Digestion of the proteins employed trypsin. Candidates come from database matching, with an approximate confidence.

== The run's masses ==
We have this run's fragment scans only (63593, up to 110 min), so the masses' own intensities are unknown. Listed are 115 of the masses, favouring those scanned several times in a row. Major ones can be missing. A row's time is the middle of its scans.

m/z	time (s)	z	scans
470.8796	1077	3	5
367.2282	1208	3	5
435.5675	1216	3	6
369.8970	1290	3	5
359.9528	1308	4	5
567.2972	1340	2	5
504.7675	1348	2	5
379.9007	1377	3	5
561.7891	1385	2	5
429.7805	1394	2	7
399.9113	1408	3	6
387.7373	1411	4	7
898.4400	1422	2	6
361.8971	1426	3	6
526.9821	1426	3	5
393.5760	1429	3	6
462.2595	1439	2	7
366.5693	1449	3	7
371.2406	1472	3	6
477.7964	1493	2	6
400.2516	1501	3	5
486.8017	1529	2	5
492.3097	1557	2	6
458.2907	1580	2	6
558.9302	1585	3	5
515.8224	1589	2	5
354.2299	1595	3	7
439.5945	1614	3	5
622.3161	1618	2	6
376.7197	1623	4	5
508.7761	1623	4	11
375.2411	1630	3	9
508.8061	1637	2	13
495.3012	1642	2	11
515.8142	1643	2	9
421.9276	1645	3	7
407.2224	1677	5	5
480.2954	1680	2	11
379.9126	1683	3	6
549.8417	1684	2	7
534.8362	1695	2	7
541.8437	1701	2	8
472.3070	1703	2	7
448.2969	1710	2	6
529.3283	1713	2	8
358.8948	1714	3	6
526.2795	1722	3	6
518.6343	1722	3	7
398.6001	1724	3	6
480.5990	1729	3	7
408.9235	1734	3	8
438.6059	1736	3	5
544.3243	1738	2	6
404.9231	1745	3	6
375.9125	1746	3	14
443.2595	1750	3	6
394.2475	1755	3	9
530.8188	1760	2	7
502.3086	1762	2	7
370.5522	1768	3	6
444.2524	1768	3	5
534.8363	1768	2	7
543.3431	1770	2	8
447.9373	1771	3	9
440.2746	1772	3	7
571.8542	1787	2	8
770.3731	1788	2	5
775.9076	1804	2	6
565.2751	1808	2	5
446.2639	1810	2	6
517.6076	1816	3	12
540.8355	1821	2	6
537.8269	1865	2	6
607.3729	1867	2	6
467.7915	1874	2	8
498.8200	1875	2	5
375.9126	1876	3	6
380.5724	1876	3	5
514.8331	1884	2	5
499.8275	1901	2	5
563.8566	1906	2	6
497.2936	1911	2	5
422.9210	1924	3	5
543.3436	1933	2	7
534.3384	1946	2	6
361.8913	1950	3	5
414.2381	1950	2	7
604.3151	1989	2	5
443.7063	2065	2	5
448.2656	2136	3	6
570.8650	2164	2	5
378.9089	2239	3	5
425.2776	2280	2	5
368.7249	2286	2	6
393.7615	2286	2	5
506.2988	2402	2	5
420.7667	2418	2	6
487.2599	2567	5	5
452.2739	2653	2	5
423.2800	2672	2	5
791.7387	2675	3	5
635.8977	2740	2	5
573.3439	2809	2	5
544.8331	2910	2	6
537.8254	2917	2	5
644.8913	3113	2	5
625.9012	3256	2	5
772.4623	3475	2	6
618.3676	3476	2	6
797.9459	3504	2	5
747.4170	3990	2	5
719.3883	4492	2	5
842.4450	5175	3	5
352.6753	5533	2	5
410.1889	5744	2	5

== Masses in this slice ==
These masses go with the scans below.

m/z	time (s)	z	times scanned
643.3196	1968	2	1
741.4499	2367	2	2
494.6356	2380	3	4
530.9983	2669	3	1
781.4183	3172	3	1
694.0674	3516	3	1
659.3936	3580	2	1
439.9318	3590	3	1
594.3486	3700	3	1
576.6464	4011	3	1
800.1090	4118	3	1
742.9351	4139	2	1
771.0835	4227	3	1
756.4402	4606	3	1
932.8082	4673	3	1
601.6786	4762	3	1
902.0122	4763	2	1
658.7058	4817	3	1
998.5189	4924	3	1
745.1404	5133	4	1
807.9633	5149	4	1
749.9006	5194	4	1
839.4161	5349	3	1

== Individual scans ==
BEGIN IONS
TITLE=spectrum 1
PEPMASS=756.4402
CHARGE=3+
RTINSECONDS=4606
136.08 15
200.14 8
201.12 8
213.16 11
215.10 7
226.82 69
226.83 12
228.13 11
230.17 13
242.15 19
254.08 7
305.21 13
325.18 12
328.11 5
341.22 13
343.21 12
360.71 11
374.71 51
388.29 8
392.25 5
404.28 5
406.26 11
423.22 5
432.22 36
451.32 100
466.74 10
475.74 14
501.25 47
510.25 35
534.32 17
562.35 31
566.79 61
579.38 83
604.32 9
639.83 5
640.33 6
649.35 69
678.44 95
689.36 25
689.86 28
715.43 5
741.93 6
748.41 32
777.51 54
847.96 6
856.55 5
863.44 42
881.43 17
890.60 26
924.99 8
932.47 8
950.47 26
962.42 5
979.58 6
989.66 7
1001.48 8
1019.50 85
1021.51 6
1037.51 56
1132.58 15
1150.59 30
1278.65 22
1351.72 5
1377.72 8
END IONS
Peptide: (+304.21)-TQDVDSSIQVLVVQK(+304.21), probability 0.99
Assigned peaks:
mz,ion
200.14,QV-CO internal
201.12,SI internal
213.16,VL internal
215.10,DV internal
228.13,QV internal
242.15,IQ internal
305.21,cleaved tag
341.22,IQV internal
406.26,b1
451.32,y1
534.32,b2
562.35,y2-NH3
579.38,y2
649.35,b3
678.44,y3
748.41,b4
777.51,y4
863.44,b5
890.60,y5
932.47,b6-H2O
950.47,b6
989.66,y6
1019.50,b7-H2O
1037.51,b7
1132.58,b8-H2O
1150.59,b8
1278.65,b9
1377.72,b10

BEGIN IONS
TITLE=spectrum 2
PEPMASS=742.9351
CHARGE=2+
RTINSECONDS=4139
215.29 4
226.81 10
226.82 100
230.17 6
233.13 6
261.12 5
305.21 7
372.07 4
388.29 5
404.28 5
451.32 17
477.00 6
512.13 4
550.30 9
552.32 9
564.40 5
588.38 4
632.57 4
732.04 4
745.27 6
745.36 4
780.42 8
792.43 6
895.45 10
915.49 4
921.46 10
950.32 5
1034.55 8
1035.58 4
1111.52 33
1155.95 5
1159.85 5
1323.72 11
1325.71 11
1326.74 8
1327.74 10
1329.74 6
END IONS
Peptide: (+304.21)-MNIEELK(+304.21), probability 0.90
Assigned peaks:
mz,ion
305.21,cleaved tag
451.32,y1
550.30,b2
564.40,y2
792.43,b4
921.46,b5
1034.55,b6

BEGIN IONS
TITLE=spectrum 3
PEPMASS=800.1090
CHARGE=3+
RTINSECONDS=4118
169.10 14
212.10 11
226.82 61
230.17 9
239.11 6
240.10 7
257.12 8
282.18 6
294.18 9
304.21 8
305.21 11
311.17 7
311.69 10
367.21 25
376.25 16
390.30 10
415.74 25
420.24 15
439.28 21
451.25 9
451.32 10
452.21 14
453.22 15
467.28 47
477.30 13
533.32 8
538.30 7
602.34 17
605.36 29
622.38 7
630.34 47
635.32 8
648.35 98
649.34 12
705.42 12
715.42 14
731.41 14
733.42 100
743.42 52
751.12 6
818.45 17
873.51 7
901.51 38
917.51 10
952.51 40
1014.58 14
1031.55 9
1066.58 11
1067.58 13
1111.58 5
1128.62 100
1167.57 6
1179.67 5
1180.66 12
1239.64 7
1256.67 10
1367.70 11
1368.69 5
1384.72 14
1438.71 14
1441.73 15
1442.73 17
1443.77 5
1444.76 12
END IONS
Peptide: (+304.21)-ATQQPAIQQPNVSGTVWIR, probability 0.99
Assigned peaks:
mz,ion
282.18,PAI internal
305.21,cleaved tag
311.17,PNV internal
376.25,b1
477.30,b2
538.30,PAIQQ internal
605.36,b3
705.42,a4
731.41,y6
733.42,b4
818.45,y7
873.51,a6
901.51,b6
917.51,y8
952.51,y17-H2O²⁺
1014.58,b7
1031.55,y9
1111.58,y10-NH3
1128.62,y10
1239.64,y11-NH3
1256.67,y11
1367.70,y12-NH3
1384.72,y12

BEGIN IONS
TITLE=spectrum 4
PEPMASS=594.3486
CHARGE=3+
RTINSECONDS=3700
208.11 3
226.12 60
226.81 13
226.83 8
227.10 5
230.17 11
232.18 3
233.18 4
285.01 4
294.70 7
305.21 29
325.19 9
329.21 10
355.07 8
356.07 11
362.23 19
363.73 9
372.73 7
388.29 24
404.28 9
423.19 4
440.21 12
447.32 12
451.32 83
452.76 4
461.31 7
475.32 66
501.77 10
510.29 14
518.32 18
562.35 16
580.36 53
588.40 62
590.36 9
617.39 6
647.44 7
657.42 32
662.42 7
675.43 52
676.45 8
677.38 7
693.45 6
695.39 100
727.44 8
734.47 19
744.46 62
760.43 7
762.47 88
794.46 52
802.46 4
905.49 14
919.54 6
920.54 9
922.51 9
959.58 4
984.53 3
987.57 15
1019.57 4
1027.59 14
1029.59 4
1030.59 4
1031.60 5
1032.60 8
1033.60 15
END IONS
Peptide: (+304.21)-GILSSPQVDEK(+304.21), probability 0.99
Assigned peaks:
mz,ion
226.12,PQ internal
305.21,cleaved tag
325.19,PQV internal
362.23,b1
440.21,PQVD internal
447.32,a2
451.32,y1
452.76,y5-H2O²⁺
475.32,b2
501.77,y6-NH3²⁺
510.29,y6²⁺
562.35,y2-H2O
580.36,y2
588.40,b3
647.44,a4
657.42,b4-H2O
675.43,b4
677.38,y3-H2O
695.39,y3
734.47,a5
744.46,b5-H2O
762.47,b5
794.46,y4
905.49,y5-NH3
922.51,y5
959.58,a7
987.57,b7
1019.57,y6

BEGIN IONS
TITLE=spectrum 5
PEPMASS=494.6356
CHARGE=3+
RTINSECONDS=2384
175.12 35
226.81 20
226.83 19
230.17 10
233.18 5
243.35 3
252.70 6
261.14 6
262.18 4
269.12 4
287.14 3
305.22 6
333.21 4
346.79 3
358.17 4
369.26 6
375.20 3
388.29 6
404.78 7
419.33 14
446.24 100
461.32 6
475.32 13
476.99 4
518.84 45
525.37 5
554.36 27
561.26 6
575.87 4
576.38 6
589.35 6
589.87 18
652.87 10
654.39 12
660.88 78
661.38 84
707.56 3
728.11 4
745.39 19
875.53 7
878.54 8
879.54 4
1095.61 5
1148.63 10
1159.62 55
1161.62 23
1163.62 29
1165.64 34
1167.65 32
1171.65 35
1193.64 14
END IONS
Peptide: (+304.21)-K(+304.21)AIDAAER, probability 0.99
Assigned peaks:
mz,ion
175.12,y1
287.14,y2-NH3
305.22,cleaved tag
358.17,y3-NH3
369.26,b1²⁺
375.20,y3
404.78,b2²⁺
446.24,y4
461.32,b3²⁺
518.84,b4²⁺
554.36,b5²⁺
561.26,y5
589.87,b6²⁺
745.39,y7

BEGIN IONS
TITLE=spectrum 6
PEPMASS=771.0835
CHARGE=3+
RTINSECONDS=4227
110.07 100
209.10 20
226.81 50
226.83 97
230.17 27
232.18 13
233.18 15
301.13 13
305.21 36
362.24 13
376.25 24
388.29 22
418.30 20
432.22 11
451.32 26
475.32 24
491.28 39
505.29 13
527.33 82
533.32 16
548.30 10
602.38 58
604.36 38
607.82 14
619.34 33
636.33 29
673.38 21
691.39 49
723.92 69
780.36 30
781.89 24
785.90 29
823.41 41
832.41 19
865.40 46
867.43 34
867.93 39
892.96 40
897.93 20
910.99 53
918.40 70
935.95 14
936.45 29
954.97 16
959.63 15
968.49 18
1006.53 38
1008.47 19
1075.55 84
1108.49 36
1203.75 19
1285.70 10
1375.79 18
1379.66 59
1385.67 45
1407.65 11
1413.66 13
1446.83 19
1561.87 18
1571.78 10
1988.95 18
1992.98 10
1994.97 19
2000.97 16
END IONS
Peptide: (+304.21)-ADGAMDAGN(+0.98)MLK(+304.21)PALAR, probability 0.99
Assigned peaks:
mz,ion
305.21,cleaved tag
376.25,b1
491.28,b2
527.33,y5
548.30,b3
602.38,y8²⁺
619.34,b4
723.92,y11²⁺
865.40,b6
892.96,b12²⁺
910.99,y15²⁺
959.63,y6
968.49,y16²⁺
1108.49,b9
1203.75,y8
1375.79,y10
1446.83,y11
1561.87,y12

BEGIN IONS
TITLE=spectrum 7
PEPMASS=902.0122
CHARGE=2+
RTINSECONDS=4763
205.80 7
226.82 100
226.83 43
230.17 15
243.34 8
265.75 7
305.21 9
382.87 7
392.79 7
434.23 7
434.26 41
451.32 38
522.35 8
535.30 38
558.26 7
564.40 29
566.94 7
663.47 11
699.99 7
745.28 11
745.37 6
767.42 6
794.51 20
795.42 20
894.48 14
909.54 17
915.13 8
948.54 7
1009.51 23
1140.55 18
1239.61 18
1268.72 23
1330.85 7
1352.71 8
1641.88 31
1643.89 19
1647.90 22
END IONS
Peptide: (+304.21)-ETPYVDMVLK(+304.21), probability 0.99
Assigned peaks:
mz,ion
305.21,cleaved tag
434.26,b1
451.32,y1
535.30,b2
564.40,y2
663.47,y3
767.42,a4
794.51,y4
795.42,b4
894.48,b5
909.54,y5
1009.51,b6
1140.55,b7
1239.61,b8
1268.72,y8
1352.71,b9

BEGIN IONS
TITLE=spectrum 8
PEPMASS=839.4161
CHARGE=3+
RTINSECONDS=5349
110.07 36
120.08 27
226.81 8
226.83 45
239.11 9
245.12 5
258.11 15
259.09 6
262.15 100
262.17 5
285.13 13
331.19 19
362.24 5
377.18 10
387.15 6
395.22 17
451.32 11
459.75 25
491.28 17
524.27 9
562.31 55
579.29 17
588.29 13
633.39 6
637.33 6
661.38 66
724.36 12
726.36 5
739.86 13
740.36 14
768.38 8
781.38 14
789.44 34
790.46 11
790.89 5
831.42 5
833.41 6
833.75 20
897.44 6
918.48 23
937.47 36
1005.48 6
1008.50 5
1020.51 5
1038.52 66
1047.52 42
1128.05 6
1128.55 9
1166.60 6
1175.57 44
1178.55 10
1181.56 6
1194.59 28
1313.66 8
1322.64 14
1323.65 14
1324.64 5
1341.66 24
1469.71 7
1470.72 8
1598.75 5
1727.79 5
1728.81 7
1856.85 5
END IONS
Peptide: (+304.21)-GEAVQEEFFHTVNSFIDSR, probability 0.99
Assigned peaks:
mz,ion
110.07,Imm-H
120.08,Imm-F
239.11,HT internal
245.12,y2-NH3
258.11,QE internal
259.09,EE internal
262.15,y2
285.13,FH internal
362.24,b1
377.18,y3
387.15,QEE internal
491.28,b2
562.31,b3
579.29,y10-H2O²⁺
588.29,y10²⁺
633.39,a4
637.33,y5
661.38,b4
724.36,y6
739.86,b10²⁺
740.36,b10²⁺ M+1
781.38,b11-H2O²⁺
789.44,b5
833.41,precursor-H2O³⁺
833.75,precursor-NH3³⁺
918.48,b6
937.47,y8
1005.48,b15-NH3²⁺
1020.51,y9-H2O
1038.52,y9
1047.52,b7
1128.05,b17²⁺
1128.55,b17²⁺ M+1
1166.60,a8
1175.57,y10
1194.59,b8
1313.66,a9
1322.64,y11
1323.65,b9-H2O
1324.64,b9-NH3
1341.66,b9
1469.71,y12
1470.72,y12 M+1
1598.75,y13
1727.79,y14
1728.81,y14 M+1

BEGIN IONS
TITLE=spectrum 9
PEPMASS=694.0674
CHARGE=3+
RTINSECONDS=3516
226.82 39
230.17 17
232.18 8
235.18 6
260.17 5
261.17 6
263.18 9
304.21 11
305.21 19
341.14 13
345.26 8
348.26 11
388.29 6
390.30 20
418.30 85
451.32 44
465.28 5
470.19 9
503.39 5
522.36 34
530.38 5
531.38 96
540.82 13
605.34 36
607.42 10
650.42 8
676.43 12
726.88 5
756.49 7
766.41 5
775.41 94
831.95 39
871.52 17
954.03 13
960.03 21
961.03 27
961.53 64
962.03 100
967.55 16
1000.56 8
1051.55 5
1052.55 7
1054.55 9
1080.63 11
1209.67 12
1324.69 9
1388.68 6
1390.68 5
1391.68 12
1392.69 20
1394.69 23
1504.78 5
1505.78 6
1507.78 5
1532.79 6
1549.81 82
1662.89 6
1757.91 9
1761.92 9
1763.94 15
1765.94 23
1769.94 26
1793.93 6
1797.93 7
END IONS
Peptide: (+304.21)-IIPQDELGSSEK(+304.21)R, probability 0.99
Assigned peaks:
mz,ion
304.21,y2²⁺
305.21,cleaved tag
341.14,PQD internal
390.30,a1
418.30,b1
470.19,PQDE internal
503.39,a2
531.38,b2
540.82,y7²⁺
605.34,y8²⁺
607.42,y2
726.88,y10²⁺
756.49,b4
766.41,y11-H2O²⁺
775.41,y11²⁺
831.95,y12²⁺
871.52,b5
967.55,y6
1000.56,b6
1080.63,y7
1209.67,y8
1324.69,y9
1532.79,y11-NH3
1549.81,y11
1662.89,y12

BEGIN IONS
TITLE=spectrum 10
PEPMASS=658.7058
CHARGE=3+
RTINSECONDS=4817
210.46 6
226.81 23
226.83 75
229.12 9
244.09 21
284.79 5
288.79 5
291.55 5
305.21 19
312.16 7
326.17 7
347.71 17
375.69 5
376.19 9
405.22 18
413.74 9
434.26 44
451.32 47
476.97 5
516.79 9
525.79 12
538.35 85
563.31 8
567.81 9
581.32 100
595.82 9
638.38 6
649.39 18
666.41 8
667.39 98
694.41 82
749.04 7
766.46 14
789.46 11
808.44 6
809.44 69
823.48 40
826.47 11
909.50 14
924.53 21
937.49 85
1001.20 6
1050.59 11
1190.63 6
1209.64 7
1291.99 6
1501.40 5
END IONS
Peptide: (+304.21)-EFIDQLTGVESK(+304.21), probability 0.99
Assigned peaks:
mz,ion
229.12,ID internal
244.09,DQ internal
305.21,cleaved tag
376.19,FID internal
434.26,b1
451.32,y1
538.35,y2
563.31,b2-H2O
581.32,b2
649.39,y3-H2O
666.41,a3
667.39,y3
694.41,b3
766.46,y4
809.44,b4
823.48,y5
909.50,a5
924.53,y6
937.49,b5
1050.59,b6
1190.63,b8-H2O

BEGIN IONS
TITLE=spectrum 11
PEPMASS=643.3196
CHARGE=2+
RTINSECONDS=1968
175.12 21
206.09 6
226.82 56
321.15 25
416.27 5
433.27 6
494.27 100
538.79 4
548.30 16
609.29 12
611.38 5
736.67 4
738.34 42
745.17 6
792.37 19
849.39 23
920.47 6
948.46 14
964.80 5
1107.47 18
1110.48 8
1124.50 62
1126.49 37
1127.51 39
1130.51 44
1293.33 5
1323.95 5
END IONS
Peptide: (+304.21)-QDEDGVYR, probability 0.99
Assigned peaks:
mz,ion
175.12,y1
321.15,y2-NH3
433.27,b1
494.27,y4
548.30,b2
609.29,y5
738.34,y6
792.37,b4
849.39,b5
920.47,a6
948.46,b6

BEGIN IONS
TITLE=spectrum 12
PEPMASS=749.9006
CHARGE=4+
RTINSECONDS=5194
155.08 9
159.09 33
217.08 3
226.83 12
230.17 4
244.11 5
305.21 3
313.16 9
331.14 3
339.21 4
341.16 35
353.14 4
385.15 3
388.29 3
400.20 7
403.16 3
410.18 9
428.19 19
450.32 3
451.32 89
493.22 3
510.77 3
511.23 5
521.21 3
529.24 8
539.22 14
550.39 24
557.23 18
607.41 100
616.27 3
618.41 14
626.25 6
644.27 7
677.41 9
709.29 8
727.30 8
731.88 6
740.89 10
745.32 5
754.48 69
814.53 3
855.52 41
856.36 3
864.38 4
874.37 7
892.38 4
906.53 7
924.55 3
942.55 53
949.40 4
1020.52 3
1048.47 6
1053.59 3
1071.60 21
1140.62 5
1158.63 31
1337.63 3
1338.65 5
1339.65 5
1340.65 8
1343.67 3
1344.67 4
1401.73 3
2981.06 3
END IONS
Peptide: (+304.21)-SIIPVTDAGSIIGTDTMPMDPEK(+304.21), probability 0.60; or something unlisted, probability 0.40
Assigned peaks:
mz,ion
305.21,cleaved tag
339.21,y3²⁺
451.32,y1
510.77,y6²⁺
618.41,b3
677.41,y3
814.53,b5
1020.52,y6

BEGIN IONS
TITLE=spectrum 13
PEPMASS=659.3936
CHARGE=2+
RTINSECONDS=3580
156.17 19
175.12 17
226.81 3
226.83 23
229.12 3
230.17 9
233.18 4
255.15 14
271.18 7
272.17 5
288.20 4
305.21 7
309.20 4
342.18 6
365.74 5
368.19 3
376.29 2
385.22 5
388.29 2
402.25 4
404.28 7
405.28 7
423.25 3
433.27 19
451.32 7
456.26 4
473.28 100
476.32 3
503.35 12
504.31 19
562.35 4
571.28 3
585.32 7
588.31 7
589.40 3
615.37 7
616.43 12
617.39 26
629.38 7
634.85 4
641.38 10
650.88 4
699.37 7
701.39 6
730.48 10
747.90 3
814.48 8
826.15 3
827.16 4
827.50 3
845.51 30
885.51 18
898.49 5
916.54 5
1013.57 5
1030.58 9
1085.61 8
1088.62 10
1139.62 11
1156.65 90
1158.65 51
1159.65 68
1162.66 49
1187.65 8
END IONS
Peptide: (+304.21)-QALIDANLR, probability 0.99
Assigned peaks:
mz,ion
175.12,y1
271.18,y2-NH3
288.20,y2
305.21,cleaved tag
385.22,y3-NH3
402.25,y3
405.28,a1
433.27,b1
456.26,y4-NH3
473.28,y4
476.32,a2
504.31,b2
571.28,y5-NH3
588.31,y5
589.40,a3
617.39,b3
650.88,precursor-NH3²⁺
701.39,y6
730.48,b4
814.48,y7
827.50,b5-H2O
845.51,b5
885.51,y8
916.54,b6
1030.58,b7

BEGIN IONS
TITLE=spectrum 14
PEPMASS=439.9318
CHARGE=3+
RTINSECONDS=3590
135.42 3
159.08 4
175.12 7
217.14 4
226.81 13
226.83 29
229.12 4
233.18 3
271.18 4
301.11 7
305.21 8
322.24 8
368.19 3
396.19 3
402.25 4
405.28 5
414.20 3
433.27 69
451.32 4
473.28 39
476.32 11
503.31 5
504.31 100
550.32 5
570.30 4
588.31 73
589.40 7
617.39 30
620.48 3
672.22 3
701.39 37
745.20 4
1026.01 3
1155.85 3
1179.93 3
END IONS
Same neutral mass as scan 13, at another charge and at about the same time. The peaks in common include that scan's b1, b2, b3, y1, y3, y4, y5 and y6.
Peptide: (+304.21)-QALIDANLR, probability 0.99
Assigned peaks:
mz,ion
175.12,y1
229.12,ID internal
271.18,y2-NH3
301.11,DAN internal
305.21,cleaved tag
402.25,y3
405.28,a1
414.20,IDAN internal
433.27,b1
473.28,y4
476.32,a2
504.31,b2
570.30,y5-H2O
588.31,y5
589.40,a3
617.39,b3
701.39,y6

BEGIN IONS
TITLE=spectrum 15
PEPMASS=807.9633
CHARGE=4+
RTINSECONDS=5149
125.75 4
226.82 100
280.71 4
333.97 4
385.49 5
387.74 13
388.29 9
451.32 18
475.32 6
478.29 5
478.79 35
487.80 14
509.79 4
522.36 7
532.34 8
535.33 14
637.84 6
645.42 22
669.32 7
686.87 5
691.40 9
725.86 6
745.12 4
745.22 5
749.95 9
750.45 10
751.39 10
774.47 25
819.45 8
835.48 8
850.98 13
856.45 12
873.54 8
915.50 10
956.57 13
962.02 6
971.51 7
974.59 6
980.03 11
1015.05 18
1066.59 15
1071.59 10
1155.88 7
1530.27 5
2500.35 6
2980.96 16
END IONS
Peptide: (+304.21)-AVGIEVTLLAQESDK(+304.21)PLPEEAALAR, probability 0.99
Assigned peaks:
mz,ion
475.32,b2
532.34,b3
645.42,b4
749.95,y11²⁺
750.45,y11²⁺ M+1
774.47,b5
850.98,y13²⁺
856.45,y8
873.54,b6
915.50,y14²⁺
956.57,b7-H2O
974.59,b7
1015.05,y16²⁺
1066.59,y10
1071.59,y17²⁺

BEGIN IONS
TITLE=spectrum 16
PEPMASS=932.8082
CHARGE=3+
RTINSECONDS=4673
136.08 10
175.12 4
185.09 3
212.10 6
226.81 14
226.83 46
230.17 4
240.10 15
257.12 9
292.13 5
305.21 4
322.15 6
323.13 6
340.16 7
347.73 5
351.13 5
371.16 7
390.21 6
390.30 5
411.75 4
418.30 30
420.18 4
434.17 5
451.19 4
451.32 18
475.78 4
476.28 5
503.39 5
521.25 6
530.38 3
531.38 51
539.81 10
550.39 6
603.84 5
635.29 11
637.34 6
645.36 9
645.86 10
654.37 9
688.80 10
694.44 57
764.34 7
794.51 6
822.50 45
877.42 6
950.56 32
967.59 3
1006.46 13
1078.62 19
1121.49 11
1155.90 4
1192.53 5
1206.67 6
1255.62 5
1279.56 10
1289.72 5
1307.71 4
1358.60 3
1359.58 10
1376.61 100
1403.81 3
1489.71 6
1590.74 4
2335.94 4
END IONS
Peptide: (+304.21)-ILYQQQQTLPSADELENMTNR, probability 0.99
Assigned peaks:
mz,ion
136.08,Imm-Y
175.12,y1
185.09,PS internal
257.12,QQ internal
292.13,YQ internal
305.21,cleaved tag
371.16,PSAD internal
390.21,y3
390.30,a1
418.30,b1
420.18,YQQ internal
503.39,a2
521.25,y4
531.38,b2
635.29,y5
688.80,y12²⁺
694.44,b3
764.34,y6
794.51,a4
822.50,b4
877.42,y7
950.56,b5
1006.46,y8
1078.62,b6
1121.49,y9
1192.53,y10
1206.67,b7
1279.56,y11
1289.72,b8-H2O
1358.60,y12-H2O
1359.58,y12-NH3
1376.61,y12
1590.74,y14

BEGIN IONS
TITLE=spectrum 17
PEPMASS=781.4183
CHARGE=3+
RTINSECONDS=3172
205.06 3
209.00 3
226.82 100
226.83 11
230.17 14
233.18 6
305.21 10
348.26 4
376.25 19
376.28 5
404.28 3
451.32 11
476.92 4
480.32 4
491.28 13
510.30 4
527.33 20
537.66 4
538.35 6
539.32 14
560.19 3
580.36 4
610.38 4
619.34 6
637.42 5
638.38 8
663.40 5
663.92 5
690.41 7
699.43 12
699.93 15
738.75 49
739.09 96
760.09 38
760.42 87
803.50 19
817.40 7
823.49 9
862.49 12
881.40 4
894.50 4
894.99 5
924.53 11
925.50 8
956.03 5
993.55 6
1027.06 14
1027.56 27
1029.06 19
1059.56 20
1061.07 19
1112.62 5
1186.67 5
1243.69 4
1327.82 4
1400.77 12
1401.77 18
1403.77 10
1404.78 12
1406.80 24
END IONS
Compared with scan 6, the neutral mass is about 31.00 Da heavier. The peaks in common include scan 6's b1, b2, b4 and y5.
Peptide: (+304.21)-ADGAM(+15.99)DAGNM(+15.99)LK(+304.21)PALAR, probability 0.90
Assigned peaks:
mz,ion
305.21,cleaved tag
348.26,a1
376.25,b1
480.32,y6²⁺
491.28,b2
510.30,y5-NH3
527.33,y5
610.38,y8²⁺
619.34,b4
760.09,precursor-CH4SO³⁺
760.42,precursor-CH4SO³⁺ M+1
817.40,b6-CH4SO
881.40,b6

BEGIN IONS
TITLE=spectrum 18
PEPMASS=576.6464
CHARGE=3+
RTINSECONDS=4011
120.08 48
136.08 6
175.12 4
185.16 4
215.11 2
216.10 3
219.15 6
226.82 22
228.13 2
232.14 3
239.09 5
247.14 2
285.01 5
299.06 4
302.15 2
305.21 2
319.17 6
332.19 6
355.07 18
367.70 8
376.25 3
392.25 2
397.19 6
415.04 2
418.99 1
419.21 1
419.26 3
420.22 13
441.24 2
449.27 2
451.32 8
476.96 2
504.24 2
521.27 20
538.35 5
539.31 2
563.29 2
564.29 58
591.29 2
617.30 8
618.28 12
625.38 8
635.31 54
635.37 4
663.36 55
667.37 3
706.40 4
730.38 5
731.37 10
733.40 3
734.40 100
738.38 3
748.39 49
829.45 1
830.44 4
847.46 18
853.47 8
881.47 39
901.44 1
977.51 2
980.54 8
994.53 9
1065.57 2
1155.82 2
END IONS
Peptide: (+304.21)-SGDVAFVINTTSGR, probability 0.99
Assigned peaks:
mz,ion
120.08,Imm-F
175.12,y1
215.11,y2-NH3
216.10,NT internal
219.15,FV-CO internal
228.13,IN internal
232.14,y2
247.14,FV internal
302.15,y3-NH3
305.21,cleaved tag
319.17,y3
392.25,b1
420.22,y4
449.27,b2
504.24,y5-NH3
521.27,y5
564.29,b3
617.30,y6-H2O
618.28,y6-NH3
635.31,y6
635.37,a4
663.36,b4
706.40,a5
730.38,y7-H2O
731.37,y7-NH3
734.40,b5
748.39,y7
829.45,y8-H2O
830.44,y8-NH3
847.46,y8
853.47,a6
881.47,b6
977.51,y9-NH3
980.54,b7
994.53,y9
1065.57,y10

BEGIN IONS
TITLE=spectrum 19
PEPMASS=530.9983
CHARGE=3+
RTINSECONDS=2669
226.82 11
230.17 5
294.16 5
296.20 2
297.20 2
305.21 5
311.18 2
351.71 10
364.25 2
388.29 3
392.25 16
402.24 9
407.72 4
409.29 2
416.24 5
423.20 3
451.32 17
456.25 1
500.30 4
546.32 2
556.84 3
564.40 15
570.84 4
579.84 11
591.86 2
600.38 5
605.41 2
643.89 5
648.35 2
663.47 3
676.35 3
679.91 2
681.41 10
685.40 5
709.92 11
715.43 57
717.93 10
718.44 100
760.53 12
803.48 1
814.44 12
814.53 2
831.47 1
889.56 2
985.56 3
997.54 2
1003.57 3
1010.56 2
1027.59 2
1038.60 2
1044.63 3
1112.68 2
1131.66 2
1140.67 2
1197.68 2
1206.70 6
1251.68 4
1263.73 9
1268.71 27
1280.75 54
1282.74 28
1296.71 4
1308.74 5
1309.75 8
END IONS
Peptide: (+304.21)-SPGREPVIK(+304.21), probability 0.99
Assigned peaks:
mz,ion
305.21,cleaved tag
311.18,PGR internal
351.71,b4²⁺
364.25,a1
392.25,b1
407.72,b5-NH3²⁺
416.24,b5²⁺
451.32,y1
456.25,b6-NH3²⁺
546.32,b3
564.40,y2
570.84,b8²⁺
591.86,y8-NH3²⁺
600.38,y8²⁺
663.47,y3
685.40,b4-NH3
760.53,y4
814.44,b5-NH3
831.47,b5
889.56,y5
1010.56,b7-NH3
1027.59,b7
1112.68,a8
1140.67,b8

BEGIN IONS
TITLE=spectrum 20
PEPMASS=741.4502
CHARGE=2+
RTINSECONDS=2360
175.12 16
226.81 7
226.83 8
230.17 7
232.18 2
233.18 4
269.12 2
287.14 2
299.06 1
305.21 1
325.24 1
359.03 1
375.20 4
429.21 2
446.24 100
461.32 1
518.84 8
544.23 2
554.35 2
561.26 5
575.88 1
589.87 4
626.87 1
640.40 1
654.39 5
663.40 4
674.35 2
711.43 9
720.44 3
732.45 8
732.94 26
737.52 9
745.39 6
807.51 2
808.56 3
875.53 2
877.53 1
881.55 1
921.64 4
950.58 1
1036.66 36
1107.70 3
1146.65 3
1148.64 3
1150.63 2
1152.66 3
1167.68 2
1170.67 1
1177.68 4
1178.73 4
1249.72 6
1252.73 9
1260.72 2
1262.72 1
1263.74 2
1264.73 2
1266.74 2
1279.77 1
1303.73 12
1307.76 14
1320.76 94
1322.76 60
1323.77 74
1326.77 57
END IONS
Same neutral mass as scan 5, in a different charge state and at about the same time. The peaks in common include scan 5's b4²⁺, b5²⁺, b6²⁺, y1, y3, y4, y5 and y7.
Peptide: (+304.21)-K(+304.21)AIDAAER, probability 0.99
Assigned peaks:
mz,ion
175.12,y1
287.14,y2-NH3
305.21,cleaved tag
375.20,y3
429.21,y4-NH3
446.24,y4
518.84,b4²⁺
544.23,y5-NH3
554.35,b5²⁺
561.26,y5
589.87,b6²⁺
654.39,b7²⁺
674.35,y6
732.45,precursor-H2O²⁺
732.94,precursor-NH3²⁺
737.52,b1
745.39,y7
808.56,b2
921.64,b3
1036.66,b4
1107.70,b5
1178.73,b6

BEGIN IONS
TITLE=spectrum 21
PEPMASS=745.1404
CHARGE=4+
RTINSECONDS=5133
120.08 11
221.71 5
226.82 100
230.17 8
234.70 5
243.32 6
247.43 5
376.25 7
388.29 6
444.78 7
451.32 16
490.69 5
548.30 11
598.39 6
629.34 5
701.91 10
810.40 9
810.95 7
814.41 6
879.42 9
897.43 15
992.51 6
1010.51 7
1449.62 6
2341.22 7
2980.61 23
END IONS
Peptide: (+304.21)-AGDFDSLFEASMK(+304.21)EQDFK(+304.21), probability 0.99
Assigned peaks:
mz,ion
120.08,Imm-F
376.25,b1
451.32,y1
548.30,b3
598.39,y2
701.91,y6²⁺
810.40,b5
810.95,y8²⁺
879.42,b6-H2O
897.43,b6
992.51,b7-H2O
1010.51,b7

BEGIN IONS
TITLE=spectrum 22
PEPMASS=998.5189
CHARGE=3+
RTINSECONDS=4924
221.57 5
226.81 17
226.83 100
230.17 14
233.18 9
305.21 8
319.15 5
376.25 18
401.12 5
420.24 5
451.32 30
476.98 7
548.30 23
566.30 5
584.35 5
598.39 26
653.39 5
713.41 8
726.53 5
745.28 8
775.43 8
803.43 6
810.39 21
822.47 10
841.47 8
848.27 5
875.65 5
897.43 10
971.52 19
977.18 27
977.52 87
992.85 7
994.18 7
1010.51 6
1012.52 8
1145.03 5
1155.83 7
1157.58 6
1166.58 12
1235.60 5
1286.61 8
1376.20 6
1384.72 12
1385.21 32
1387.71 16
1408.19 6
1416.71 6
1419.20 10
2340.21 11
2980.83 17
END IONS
Relative to scan 21, the neutral mass is about 16.00 Da heavier. Recurring here: scan 21's b1, b3, b5, b6, b7, y1 and y2.
Peptide: (+304.21)-AGDFDSLFEASM(+15.99)K(+304.21)EQDFK(+304.21), probability 0.99
Assigned peaks:
mz,ion
305.21,cleaved tag
376.25,b1
451.32,y1
548.30,b3
598.39,y2
713.41,y3
775.43,y7²⁺
810.39,b5
841.47,y4
897.43,b6
977.18,precursor-CH4SO³⁺
977.52,precursor-CH4SO³⁺ M+1
992.85,precursor-NH3³⁺
1010.51,b7
1012.52,b13²⁺
1157.58,b8
1286.61,b9

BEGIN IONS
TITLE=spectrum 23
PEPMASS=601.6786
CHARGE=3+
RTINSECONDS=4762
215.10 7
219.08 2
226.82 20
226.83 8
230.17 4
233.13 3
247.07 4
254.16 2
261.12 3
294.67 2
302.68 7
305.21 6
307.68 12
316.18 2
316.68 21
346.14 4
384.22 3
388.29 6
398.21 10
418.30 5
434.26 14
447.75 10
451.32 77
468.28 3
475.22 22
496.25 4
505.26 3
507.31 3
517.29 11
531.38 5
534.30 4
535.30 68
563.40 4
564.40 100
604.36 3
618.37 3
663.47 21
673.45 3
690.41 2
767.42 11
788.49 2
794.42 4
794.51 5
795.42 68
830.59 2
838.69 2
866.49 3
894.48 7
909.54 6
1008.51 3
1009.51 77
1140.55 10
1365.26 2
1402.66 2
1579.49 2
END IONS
The same neutral mass as scan 7, at another charge and at about the same time. Recurring here: scan 7's b5, b6, b7, y1, y2, y3, y4 and y5.
Peptide: (+304.21)-ETPYVDMVLK(+304.21), probability 0.99
Assigned peaks:
mz,ion
215.10,VD internal
219.08,DM-CO internal
233.13,PY-CO internal
247.07,DM internal
261.12,PY internal
305.21,cleaved tag
346.14,VDM internal
434.26,b1
451.32,y1
475.22,PYVD internal
507.31,a2
517.29,b2-H2O
535.30,b2
564.40,y2
604.36,a3
663.47,y3
767.42,a4
794.51,y4
795.42,b4
866.49,a5
894.48,b5
909.54,y5
1009.51,b6
1140.55,b7

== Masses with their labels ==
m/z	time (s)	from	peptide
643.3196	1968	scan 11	(+304.21)-QDEDGVYR
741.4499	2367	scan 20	(+304.21)-K(+304.21)AIDAAER
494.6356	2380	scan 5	(+304.21)-K(+304.21)AIDAAER
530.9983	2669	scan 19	(+304.21)-SPGREPVIK(+304.21)
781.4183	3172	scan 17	(+304.21)-ADGAM(+15.99)DAGNM(+15.99)LK(+304.21)PALAR
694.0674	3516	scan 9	(+304.21)-IIPQDELGSSEK(+304.21)R
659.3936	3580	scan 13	(+304.21)-QALIDANLR
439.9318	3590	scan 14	(+304.21)-QALIDANLR
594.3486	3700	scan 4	(+304.21)-GILSSPQVDEK(+304.21)
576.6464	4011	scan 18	(+304.21)-SGDVAFVINTTSGR
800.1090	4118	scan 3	(+304.21)-ATQQPAIQQPNVSGTVWIR
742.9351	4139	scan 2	(+304.21)-MNIEELK(+304.21)
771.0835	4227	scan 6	(+304.21)-ADGAMDAGN(+0.98)MLK(+304.21)PALAR
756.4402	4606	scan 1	(+304.21)-TQDVDSSIQVLVVQK(+304.21)
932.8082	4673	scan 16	(+304.21)-ILYQQQQTLPSADELENMTNR
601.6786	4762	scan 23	(+304.21)-ETPYVDMVLK(+304.21)
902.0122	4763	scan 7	(+304.21)-ETPYVDMVLK(+304.21)
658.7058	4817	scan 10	(+304.21)-EFIDQLTGVESK(+304.21)
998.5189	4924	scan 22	(+304.21)-AGDFDSLFEASM(+15.99)K(+304.21)EQDFK(+304.21)
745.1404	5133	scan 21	(+304.21)-AGDFDSLFEASMK(+304.21)EQDFK(+304.21)
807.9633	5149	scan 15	(+304.21)-AVGIEVTLLAQESDK(+304.21)PLPEEAALAR
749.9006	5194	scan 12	(+304.21)-SIIPVTDAGSIIGTDTMPMDPEK(+304.21) (uncertain)
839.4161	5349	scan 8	(+304.21)-GEAVQEEFFHTVNSFIDSR